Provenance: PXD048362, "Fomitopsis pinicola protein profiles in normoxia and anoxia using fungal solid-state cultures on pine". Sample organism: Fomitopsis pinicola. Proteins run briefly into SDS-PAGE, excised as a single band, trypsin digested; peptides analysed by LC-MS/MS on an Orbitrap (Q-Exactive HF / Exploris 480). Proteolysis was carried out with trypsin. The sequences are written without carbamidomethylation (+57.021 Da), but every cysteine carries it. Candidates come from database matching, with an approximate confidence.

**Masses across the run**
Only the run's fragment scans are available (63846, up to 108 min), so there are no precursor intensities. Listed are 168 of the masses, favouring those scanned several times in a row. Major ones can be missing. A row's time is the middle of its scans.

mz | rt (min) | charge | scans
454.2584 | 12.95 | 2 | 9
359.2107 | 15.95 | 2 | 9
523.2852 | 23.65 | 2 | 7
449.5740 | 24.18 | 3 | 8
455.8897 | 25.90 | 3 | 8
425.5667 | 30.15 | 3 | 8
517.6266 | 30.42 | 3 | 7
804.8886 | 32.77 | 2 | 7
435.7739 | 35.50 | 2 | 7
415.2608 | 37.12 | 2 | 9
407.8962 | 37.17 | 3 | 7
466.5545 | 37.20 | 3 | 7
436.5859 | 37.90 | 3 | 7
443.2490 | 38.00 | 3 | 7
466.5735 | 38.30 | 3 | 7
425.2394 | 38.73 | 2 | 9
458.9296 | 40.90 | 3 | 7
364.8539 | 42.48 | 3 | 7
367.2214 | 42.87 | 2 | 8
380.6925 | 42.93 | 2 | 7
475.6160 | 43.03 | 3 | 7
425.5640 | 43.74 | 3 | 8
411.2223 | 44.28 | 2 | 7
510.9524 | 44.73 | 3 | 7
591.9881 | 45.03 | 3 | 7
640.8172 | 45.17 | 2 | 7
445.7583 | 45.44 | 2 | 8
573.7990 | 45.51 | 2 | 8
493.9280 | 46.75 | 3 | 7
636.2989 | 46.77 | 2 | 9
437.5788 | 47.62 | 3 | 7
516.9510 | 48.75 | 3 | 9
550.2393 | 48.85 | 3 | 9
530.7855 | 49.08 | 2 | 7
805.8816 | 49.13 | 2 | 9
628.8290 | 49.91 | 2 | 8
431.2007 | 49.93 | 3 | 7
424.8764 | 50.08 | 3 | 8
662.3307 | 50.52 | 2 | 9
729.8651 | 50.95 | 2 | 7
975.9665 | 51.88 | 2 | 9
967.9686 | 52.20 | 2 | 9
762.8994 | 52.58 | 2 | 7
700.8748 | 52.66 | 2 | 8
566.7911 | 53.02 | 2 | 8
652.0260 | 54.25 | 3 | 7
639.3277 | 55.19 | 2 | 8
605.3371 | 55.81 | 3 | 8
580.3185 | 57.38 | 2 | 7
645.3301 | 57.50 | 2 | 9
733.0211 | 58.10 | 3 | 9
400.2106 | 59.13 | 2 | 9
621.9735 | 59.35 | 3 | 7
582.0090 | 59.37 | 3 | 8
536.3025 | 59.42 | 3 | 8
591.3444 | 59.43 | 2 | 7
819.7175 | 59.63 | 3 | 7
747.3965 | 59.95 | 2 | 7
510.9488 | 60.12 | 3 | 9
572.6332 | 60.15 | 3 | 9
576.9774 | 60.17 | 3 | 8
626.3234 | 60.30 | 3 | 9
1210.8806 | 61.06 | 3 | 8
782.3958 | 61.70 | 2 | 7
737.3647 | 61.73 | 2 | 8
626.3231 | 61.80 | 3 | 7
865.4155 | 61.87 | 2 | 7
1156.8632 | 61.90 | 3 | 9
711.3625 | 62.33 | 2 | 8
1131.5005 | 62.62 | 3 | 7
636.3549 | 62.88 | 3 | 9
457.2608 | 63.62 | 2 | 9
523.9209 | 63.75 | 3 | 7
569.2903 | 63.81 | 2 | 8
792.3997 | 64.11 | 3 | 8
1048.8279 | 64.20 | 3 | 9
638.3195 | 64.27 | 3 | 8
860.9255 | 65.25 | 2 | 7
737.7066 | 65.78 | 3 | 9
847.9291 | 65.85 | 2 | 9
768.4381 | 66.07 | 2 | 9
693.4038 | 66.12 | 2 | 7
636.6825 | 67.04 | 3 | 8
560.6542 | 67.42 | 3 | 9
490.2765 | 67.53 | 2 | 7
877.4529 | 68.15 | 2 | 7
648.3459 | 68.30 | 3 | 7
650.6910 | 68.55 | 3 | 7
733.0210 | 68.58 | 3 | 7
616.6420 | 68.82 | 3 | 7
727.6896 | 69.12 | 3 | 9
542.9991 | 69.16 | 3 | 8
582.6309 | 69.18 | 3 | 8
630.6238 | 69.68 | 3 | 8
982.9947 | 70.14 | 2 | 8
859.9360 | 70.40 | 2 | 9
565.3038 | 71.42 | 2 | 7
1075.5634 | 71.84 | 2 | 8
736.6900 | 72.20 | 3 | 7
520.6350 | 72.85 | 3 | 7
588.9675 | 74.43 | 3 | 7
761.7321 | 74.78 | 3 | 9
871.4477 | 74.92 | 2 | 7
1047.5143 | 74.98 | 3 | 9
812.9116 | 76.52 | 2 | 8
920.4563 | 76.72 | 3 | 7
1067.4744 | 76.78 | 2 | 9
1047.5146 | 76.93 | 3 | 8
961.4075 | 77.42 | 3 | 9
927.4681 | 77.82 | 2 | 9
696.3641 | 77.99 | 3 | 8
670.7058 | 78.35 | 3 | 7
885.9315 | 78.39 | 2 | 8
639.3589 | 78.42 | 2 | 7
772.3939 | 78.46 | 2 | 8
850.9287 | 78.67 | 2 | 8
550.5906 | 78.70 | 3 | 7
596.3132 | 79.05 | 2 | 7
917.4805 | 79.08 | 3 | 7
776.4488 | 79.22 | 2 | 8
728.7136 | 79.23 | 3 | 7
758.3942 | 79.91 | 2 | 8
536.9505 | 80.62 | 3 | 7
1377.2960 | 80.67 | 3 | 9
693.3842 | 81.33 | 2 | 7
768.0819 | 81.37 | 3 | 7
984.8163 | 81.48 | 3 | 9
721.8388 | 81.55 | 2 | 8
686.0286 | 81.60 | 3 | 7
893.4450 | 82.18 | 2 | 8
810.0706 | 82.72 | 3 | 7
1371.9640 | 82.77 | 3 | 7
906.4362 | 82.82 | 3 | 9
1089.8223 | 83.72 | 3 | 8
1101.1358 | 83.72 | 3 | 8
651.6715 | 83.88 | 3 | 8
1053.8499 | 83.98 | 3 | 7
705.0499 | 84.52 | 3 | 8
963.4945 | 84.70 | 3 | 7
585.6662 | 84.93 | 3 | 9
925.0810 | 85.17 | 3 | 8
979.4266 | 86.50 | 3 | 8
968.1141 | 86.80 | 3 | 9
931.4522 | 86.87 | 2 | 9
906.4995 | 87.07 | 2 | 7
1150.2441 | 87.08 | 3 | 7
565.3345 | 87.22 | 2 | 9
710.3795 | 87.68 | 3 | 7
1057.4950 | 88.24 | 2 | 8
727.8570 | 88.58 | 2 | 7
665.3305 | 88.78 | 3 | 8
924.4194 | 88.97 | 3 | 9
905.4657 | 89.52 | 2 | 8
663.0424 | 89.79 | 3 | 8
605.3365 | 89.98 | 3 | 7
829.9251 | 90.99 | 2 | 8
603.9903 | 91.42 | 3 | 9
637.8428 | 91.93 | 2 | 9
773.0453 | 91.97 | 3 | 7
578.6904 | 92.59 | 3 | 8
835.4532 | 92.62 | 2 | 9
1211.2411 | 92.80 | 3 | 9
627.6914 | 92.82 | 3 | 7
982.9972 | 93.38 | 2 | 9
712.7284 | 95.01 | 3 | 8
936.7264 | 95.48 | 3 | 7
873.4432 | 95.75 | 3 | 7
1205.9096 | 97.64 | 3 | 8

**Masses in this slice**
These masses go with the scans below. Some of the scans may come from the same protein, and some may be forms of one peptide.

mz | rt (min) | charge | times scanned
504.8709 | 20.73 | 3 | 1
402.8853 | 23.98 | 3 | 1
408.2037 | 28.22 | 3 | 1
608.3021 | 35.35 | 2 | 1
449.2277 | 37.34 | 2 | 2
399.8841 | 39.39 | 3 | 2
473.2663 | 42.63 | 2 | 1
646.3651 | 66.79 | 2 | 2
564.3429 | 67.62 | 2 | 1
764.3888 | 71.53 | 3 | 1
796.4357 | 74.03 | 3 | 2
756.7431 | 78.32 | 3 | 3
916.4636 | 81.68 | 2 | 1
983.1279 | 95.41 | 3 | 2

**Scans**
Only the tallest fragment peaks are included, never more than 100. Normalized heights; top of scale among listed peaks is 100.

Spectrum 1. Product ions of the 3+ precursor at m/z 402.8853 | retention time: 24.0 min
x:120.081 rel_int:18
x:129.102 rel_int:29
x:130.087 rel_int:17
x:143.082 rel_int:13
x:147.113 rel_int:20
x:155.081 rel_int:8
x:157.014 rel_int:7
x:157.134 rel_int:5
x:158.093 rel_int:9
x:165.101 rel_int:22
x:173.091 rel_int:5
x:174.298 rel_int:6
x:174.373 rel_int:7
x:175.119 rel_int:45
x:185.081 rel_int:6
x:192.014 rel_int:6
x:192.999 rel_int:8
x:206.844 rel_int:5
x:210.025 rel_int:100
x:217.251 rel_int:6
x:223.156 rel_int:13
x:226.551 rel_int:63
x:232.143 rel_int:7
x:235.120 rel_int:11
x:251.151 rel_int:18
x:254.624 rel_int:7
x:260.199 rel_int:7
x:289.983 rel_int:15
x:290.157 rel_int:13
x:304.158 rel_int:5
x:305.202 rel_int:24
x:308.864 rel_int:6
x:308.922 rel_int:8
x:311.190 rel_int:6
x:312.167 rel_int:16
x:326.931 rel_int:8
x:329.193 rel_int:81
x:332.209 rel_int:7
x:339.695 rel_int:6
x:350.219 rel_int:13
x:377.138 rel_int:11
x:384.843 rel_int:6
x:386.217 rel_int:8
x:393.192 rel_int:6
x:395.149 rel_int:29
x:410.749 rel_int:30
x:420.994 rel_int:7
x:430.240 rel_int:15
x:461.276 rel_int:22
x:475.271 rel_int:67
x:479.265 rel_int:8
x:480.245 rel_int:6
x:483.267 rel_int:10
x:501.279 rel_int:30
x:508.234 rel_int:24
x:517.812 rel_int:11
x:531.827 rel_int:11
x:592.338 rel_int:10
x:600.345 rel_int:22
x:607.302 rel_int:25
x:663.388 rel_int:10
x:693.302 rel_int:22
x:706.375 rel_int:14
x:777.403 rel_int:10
Fragment ions: y1 = 175.119 | y2 = 232.143 | y3 = 329.193 | y3²⁺ = 165.101 | y4 = 430.240 | y5 = 501.279 | y6 = 600.345 | b3 = 395.149 | b4 = 508.234 | b4²⁺ = 254.624 | b5 = 607.302 | b5²⁺ = 304.158 | b6 = 706.375 | b7 = 777.403 | y1-NH3 = 158.093 | y3-NH3 = 312.167 | y5-H2O = 483.267 | b3-H2O = 377.138 | internal HIV = 350.219
Proposed peptide: CPHIVVATPGR
Assignment confidence: confident, 99%

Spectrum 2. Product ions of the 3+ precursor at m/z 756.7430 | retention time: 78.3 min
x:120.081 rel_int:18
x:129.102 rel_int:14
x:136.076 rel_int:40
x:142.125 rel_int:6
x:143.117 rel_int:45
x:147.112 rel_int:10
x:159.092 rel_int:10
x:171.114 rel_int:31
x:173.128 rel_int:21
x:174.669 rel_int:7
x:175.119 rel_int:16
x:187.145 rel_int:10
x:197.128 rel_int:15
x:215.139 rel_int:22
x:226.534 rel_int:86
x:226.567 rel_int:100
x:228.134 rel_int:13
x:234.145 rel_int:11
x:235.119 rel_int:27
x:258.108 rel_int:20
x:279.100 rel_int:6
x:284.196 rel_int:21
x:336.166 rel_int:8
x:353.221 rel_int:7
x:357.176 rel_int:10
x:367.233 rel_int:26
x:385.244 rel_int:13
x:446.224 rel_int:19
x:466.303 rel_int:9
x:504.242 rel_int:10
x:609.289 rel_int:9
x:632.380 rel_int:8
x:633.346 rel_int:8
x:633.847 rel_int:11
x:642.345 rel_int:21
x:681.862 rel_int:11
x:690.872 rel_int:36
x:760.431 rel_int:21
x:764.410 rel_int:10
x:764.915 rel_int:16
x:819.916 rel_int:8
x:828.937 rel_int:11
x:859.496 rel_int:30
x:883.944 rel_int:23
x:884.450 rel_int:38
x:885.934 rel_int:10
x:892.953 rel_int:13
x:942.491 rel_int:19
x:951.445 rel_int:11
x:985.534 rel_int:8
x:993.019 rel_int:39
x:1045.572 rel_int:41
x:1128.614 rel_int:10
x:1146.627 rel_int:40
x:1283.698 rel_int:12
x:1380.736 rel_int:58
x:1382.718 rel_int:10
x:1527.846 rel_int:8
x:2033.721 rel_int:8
Fragment ions: y1 = 175.119 | y6 = 632.380 | y7 = 760.431 | y8 = 859.496 | y9 = 1045.572 | y10 = 1146.627 | y11 = 1283.698 | y11²⁺ = 642.345 | y12 = 1380.736 | y12²⁺ = 690.872 | y13²⁺ = 764.410 | y14²⁺ = 828.937 | y15²⁺ = 892.953 | y16²⁺ = 942.491 | y17²⁺ = 993.019 | b2 = 171.114 | b3 = 284.196 | b4 = 385.244 | b9 = 985.534 | y10-H2O = 1128.614 | y11-H2O²⁺ = 633.346 | y12-H2O²⁺ = 681.862 | y14-H2O²⁺ = 819.916 | y15-H2O²⁺ = 883.944 | y15-NH3²⁺ = 884.450 | b4-H2O = 367.233 | b5-H2O = 466.303 | a2 = 143.117 | internal IT-CO = 187.145 | internal IT-H2O = 197.128 | internal IT = 215.139 | internal VQ = 228.134 | internal PH = 235.119 | internal QE = 258.108 | internal PHT = 336.166 | internal VQE = 357.176 | internal VQEF = 504.242 | Imm-F = 120.081 | Imm-W = 159.092 | y11-H2O²⁺ iso1 = 633.847 | y13²⁺ iso1 = 764.915
Proposed peptide: GLITVQEFPHTWVQSSVIAR
Assignment confidence: confident, 99%

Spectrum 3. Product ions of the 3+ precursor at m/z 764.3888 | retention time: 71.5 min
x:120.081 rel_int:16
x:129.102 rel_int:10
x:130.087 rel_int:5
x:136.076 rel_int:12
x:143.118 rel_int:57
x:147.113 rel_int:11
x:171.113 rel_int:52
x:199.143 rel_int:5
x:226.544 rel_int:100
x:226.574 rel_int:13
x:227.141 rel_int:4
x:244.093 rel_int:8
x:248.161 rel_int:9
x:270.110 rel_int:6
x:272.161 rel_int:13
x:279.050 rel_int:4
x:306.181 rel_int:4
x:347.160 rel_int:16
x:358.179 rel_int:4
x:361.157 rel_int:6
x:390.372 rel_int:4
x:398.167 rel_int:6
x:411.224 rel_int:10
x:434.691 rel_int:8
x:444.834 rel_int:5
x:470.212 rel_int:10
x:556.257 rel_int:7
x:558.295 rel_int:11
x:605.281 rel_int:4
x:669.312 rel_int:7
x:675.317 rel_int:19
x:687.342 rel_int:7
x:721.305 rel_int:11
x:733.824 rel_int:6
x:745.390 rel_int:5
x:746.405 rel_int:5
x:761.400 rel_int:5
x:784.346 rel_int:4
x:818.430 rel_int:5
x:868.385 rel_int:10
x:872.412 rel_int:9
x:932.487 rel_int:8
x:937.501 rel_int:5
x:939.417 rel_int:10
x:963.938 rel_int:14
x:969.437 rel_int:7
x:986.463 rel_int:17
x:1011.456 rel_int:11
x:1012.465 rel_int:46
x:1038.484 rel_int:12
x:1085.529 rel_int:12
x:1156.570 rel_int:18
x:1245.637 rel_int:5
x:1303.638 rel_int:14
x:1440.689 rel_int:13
Fragment ions: y1 = 147.113 | y2 = 248.161 | y7 = 818.430 | y8 = 932.487 | y11 = 1245.637 | y13²⁺ = 761.400 | y1-H2O = 129.102 | y1-NH3 = 130.087 | Imm-Y = 136.076
Proposed peptide: IDQAVDQYLAELNPSRTETK
Assignment confidence: fairly confident, 90%

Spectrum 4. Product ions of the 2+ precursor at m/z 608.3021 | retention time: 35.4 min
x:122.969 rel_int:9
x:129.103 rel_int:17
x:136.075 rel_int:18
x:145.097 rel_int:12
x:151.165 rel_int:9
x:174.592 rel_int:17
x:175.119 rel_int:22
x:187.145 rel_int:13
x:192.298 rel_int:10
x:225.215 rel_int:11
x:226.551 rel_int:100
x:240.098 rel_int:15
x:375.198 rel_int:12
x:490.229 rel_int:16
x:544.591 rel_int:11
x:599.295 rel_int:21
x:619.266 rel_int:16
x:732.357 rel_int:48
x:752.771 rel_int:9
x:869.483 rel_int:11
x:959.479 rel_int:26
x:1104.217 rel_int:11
Fragment ions: y1 = 175.119 | y3 = 375.198 | y4 = 490.229 | y5 = 619.266 | y6 = 732.357 | y8 = 959.479 | b2-NH3 = 240.098 | parent-H2O²⁺ = 599.295
Proposed peptide: QQNILEDAER
Assignment confidence: confident, 99%

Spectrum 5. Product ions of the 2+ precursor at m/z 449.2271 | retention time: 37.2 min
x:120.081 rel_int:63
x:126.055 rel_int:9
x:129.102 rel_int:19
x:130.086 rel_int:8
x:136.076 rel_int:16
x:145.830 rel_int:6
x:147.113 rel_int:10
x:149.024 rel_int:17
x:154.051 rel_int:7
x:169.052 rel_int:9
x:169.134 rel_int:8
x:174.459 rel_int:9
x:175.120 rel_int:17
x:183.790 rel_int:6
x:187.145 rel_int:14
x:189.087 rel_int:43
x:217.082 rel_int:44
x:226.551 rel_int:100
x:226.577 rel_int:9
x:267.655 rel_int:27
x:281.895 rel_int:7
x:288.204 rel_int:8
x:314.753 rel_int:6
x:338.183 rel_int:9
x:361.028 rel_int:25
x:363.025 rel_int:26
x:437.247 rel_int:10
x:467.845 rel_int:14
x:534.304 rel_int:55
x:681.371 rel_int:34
Fragment ions: y1 = 175.120 | y2 = 338.183 | y3 = 437.247 | y4 = 534.304 | y4²⁺ = 267.655 | y5 = 681.371 | b2 = 217.082 | a2 = 189.087 | Imm-F = 120.081 | Imm-Y = 136.076
Proposed peptide: SEFPVYR
Assignment confidence: confident, 99%

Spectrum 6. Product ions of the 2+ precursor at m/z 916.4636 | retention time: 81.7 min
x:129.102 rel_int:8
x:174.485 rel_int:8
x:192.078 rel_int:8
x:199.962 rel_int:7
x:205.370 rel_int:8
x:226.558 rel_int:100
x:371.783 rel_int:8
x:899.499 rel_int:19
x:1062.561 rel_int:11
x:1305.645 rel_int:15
Fragment ions: y8 = 899.499 | y9 = 1062.561 | y11 = 1305.645
Proposed peptide: IDQAVDQYLAELNPSR
Assignment confidence: tentative, 60%

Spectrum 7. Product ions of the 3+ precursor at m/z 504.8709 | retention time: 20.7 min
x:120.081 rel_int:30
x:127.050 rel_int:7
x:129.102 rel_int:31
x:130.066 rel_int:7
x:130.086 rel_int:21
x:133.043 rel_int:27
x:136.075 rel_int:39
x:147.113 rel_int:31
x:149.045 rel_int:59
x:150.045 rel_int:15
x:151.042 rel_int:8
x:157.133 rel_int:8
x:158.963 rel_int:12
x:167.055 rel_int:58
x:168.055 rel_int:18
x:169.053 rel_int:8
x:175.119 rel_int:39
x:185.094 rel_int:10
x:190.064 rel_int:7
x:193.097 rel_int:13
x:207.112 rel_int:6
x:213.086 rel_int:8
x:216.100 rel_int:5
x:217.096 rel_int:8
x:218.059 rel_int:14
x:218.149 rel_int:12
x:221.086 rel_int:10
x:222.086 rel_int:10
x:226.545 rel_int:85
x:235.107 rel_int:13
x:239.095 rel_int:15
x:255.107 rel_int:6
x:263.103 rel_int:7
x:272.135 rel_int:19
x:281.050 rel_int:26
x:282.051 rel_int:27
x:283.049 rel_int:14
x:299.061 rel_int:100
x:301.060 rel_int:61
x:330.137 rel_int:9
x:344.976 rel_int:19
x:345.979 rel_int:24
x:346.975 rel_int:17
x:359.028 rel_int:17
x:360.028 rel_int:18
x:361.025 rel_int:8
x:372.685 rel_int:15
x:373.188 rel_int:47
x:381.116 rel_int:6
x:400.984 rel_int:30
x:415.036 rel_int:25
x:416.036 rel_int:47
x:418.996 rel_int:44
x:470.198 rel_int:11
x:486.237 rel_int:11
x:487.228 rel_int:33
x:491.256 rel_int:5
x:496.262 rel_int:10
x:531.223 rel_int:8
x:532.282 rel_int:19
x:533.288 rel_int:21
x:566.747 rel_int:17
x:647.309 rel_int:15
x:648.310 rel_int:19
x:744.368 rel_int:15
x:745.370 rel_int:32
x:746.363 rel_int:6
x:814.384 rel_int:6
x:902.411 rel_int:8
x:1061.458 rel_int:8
Fragment ions: y1 = 147.113 | y2 = 218.149 | y4 = 491.256 | y7 = 814.384 | y9 = 1061.458 | y9²⁺ = 531.223 | y10²⁺ = 566.747 | b2 = 218.059 | b3 = 381.116 | y1-H2O = 129.102 | y1-NH3 = 130.086 | a1 = 133.043 | a2 = 190.064 | Imm-Y = 136.075
Proposed peptide: CGYACSDHASWAK
Assignment confidence: fairly confident, 90%

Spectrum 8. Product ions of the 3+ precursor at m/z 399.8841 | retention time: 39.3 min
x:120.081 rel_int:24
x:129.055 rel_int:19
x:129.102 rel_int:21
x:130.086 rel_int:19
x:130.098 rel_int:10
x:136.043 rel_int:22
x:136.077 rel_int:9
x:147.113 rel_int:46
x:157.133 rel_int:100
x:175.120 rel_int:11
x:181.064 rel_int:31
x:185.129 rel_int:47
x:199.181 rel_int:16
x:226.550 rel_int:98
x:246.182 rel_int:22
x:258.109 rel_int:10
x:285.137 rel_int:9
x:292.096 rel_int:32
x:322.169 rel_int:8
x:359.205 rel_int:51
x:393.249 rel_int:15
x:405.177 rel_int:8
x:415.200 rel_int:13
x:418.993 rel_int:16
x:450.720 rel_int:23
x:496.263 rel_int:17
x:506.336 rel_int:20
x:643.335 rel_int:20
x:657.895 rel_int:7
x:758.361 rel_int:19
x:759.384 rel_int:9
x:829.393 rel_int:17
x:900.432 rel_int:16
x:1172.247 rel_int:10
Fragment ions: y1 = 175.120 | y3 = 359.205 | y4 = 496.263 | y5 = 643.335 | y5²⁺ = 322.169 | y6 = 758.361 | y7 = 829.393 | y7²⁺ = 415.200 | y8 = 900.432 | y8²⁺ = 450.720 | b2 = 185.129 | a2 = 157.133 | internal AAD = 258.109 | internal FH = 285.137 | internal AADF = 405.177 | Imm-F = 120.081
Proposed peptide: ALLAADFHPSR
Assignment confidence: confident, 99%

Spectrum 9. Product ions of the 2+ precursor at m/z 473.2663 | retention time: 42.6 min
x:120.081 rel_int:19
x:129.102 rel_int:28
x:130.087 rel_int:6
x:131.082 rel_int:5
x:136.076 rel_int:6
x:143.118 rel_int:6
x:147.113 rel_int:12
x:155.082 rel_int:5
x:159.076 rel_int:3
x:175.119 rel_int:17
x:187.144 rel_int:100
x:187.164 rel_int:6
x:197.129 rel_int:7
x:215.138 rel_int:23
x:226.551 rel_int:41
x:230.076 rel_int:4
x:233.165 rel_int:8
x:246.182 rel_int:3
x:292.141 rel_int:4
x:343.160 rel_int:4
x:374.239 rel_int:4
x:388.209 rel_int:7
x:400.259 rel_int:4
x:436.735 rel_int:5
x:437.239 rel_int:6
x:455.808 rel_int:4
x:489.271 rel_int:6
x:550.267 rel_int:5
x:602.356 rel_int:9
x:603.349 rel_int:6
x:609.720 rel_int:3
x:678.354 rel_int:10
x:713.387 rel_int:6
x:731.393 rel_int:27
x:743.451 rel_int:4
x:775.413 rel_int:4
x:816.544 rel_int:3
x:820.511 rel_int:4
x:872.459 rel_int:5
Fragment ions: y1 = 147.113 | y3 = 374.239 | y4 = 489.271 | y5 = 602.356 | y6 = 731.393 | b2 = 215.138 | y1-H2O = 129.102 | y1-NH3 = 130.087 | y6-H2O = 713.387 | b2-H2O = 197.129 | a2 = 187.144 | internal DN = 230.076 | internal IDN = 343.160
Proposed peptide: TLEIDNLK
Assignment confidence: confident, 99%

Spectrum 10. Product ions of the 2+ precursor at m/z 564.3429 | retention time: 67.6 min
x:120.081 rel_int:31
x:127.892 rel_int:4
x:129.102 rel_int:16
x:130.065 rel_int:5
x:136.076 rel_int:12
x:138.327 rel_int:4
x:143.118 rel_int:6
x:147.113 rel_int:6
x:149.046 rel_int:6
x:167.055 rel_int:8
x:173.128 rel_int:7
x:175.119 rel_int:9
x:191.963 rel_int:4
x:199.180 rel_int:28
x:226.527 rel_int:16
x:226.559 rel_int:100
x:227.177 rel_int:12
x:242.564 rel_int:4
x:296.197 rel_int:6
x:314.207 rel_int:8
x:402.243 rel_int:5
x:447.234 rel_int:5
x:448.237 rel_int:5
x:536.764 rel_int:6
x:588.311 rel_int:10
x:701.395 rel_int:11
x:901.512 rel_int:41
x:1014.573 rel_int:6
Fragment ions: y1 = 175.119 | y3 = 402.243 | y5 = 588.311 | y6 = 701.395 | y8 = 901.512 | b2 = 227.177 | b3 = 314.207 | b3-H2O = 296.197 | a2 = 199.180
Proposed peptide: IISLLADNIR
Assignment confidence: confident, 99%

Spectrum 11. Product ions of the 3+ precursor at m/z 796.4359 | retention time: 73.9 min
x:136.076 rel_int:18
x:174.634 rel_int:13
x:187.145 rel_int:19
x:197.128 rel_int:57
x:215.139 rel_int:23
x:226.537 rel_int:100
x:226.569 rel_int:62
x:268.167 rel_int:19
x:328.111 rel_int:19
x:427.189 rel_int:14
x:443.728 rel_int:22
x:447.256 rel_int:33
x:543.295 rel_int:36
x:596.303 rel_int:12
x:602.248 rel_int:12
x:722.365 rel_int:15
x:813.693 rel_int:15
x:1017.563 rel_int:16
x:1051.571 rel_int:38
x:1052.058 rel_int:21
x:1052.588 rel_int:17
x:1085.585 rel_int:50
Fragment ions: y4 = 447.256 | y10 = 1085.585 | y10²⁺ = 543.295 | y21²⁺ = 1051.571 | b2 = 215.139 | b2-H2O = 197.128 | b3-H2O = 268.167 | a2 = 187.145 | internal PDD = 328.111
Proposed peptide: LTAPGAGGLHNLSIPDDVLVTAQK
Assignment confidence: tentative, 60%

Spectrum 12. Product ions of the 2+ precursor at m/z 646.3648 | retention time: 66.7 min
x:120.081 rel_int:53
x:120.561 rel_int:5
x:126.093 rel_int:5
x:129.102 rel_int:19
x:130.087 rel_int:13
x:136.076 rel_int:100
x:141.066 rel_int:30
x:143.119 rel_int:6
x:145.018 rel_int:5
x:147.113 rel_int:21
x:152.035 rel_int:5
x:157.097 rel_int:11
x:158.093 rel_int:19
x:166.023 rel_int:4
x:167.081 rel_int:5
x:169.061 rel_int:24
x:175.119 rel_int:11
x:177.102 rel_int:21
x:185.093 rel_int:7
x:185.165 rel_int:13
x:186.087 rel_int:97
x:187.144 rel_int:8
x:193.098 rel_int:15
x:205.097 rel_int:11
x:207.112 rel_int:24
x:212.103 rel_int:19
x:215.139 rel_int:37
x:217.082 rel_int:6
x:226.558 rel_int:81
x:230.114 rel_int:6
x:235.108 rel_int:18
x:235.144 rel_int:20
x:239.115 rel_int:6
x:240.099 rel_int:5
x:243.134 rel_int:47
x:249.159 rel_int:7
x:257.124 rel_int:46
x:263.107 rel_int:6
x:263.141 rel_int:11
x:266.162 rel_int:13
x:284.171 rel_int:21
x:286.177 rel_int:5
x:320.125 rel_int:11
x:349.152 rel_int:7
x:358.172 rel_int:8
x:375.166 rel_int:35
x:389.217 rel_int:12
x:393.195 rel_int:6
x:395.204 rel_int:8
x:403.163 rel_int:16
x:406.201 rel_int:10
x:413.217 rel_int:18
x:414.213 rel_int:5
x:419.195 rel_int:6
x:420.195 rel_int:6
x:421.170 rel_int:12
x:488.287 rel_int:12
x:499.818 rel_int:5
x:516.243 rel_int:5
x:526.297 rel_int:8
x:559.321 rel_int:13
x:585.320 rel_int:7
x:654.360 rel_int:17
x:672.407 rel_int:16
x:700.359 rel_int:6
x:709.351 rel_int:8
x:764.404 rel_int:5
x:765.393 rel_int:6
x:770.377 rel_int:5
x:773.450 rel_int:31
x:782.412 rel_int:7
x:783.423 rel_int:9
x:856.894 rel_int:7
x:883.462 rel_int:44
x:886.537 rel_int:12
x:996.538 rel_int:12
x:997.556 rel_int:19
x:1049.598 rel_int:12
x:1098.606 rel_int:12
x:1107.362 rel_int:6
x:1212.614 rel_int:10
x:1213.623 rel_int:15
Fragment ions: y1 = 147.113 | y4 = 389.217 | y5 = 488.287 | y6 = 559.321 | y7 = 672.407 | y8 = 773.450 | y9 = 886.537 | y10 = 1049.598 | b2 = 243.134 | b3 = 406.201 | y1-H2O = 129.102 | y1-NH3 = 130.087 | a2 = 215.139 | internal TLA = 286.177 | Imm-Y = 136.076
Proposed peptide: LEYLTLAVGNAK
Assignment confidence: confident, 99%
Likely interfering peptide: ANAYVGFDTITQQIEHK/3 at m/z 645.66, with b2 = 186.087 | b3 = 257.124 | y2 = 284.171 | y3 = 413.217 | y4 = 526.297 | y5 = 654.360 | y6 = 782.412 | y7 = 883.462

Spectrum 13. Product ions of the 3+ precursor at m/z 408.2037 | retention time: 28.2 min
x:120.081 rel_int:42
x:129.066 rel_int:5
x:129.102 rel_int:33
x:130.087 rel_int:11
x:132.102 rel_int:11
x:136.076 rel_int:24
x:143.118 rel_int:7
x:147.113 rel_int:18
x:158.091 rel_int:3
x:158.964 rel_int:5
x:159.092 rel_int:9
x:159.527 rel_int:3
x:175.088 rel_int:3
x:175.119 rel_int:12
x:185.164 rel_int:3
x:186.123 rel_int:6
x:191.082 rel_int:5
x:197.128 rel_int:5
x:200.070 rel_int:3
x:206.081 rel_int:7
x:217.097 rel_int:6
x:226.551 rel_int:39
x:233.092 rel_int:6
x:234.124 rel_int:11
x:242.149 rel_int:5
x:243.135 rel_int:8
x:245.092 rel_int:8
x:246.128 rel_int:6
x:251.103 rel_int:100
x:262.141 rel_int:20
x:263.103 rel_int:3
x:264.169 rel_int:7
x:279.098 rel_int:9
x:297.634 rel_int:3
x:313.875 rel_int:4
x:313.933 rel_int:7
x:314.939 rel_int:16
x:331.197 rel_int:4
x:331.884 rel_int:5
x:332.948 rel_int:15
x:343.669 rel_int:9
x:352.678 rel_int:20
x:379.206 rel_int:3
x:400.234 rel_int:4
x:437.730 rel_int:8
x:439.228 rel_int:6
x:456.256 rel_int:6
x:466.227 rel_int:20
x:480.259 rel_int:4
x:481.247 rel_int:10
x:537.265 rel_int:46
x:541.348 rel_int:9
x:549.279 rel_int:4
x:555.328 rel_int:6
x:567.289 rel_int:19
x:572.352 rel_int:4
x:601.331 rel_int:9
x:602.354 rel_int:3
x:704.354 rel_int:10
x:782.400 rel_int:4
Fragment ions: y1 = 175.119 | y3 = 379.206 | y4 = 480.259 | y5 = 567.289 | y6 = 704.354 | y6²⁺ = 352.678 | y8²⁺ = 437.730 | y9²⁺ = 481.247 | y1-NH3 = 158.091 | y5-H2O = 549.279 | y6-H2O²⁺ = 343.669 | b2-NH3 = 245.092 | a2 = 234.124 | internal IHST = 439.228 | Imm-F = 120.081
Proposed peptide: NFSGIHSTGFR
Assignment confidence: confident, 99%

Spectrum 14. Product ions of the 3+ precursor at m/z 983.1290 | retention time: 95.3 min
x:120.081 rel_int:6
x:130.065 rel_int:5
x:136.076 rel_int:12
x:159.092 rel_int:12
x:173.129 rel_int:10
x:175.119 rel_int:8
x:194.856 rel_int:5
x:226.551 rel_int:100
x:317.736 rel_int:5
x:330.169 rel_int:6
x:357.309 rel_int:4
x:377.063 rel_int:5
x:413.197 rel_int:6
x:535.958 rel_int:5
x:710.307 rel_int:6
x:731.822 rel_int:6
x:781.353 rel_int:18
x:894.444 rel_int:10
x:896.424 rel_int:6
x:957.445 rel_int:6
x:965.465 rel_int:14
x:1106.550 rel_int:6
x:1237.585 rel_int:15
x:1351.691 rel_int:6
Fragment ions: y1 = 175.119 | y5 = 710.307 | y6 = 781.353 | y7 = 894.444 | y8 = 965.465 | y11 = 1237.585 | b3 = 330.169 | a2 = 173.129 | Imm-F = 120.081 | Imm-Y = 136.076 | Imm-W = 159.092
Proposed peptide: TVEFQWYSAEEGGLLGSQAIAQDYER
Assignment confidence: fairly confident, 90%

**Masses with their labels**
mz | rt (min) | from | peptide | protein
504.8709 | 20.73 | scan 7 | CGYACSDHASWAK | Peptide hydrolase (S8FQM2)
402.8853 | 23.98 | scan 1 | CPHIVVATPGR | ATP-dependent RNA helicase SUB2 (A0A165P1T7)
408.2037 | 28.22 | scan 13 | NFSGIHSTGFR | ATP-dependent RNA helicase SUB2 (A0A165P1T7)
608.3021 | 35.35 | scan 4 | QQNILEDAER | Nucleoporin (S8EKM3)
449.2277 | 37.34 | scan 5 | SEFPVYR | Nucleoporin (S8EKM3)
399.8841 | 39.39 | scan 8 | ALLAADFHPSR | Peptide hydrolase (S8FQM2)
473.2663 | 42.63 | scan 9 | TLEIDNLK | Peptide hydrolase (S8FQM2)
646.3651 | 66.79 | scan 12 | LEYLTLAVGNAK | Nucleoporin (S8EKM3)
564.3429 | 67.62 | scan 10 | IISLLADNIR | Nucleoporin (S8EKM3)
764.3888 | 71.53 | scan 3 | IDQAVDQYLAELNPSRTETK | Nucleoporin (S8EKM3)
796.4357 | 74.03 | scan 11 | LTAPGAGGLHNLSIPDDVLVTAQK (uncertain) | Nucleoporin (S8EKM3), if the peptide is right
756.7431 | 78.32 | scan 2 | GLITVQEFPHTWVQSSVIAR | Peptide hydrolase (S8FQM2)
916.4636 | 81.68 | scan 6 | IDQAVDQYLAELNPSR (uncertain) | Nucleoporin (S8EKM3), if the peptide is right
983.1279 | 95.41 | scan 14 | TVEFQWYSAEEGGLLGSQAIAQDYER | Peptide hydrolase (S8FQM2)

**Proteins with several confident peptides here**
- Scans 1 and 13: 2 peptides of ATP-dependent RNA helicase SUB2 (DAEQUDRAFT_728897, A0A165P1T7, Daedalea quercina). These scans cover residues 52-62 and 181-191 of its 442 residues.
- Scans 2, 7, 8, 9 and 14: 5 peptides of Peptide hydrolase (FOMPIDRAFT_1115220, S8FQM2, Fomitopsis schrenkii). These scans cover residues 109-116, 160-179, 227-263 and 320-332 of its 391 residues.
- Scans 3, 4, 5, 10 and 12: 5 peptides of Nucleoporin (FOMPIDRAFT_98858, S8EKM3, Fomitopsis schrenkii). These scans cover residues 276-285, 981-990, 1083-1094 and 1317-1343 of its 1357 residues. Scans 6 and 11 may belong here too.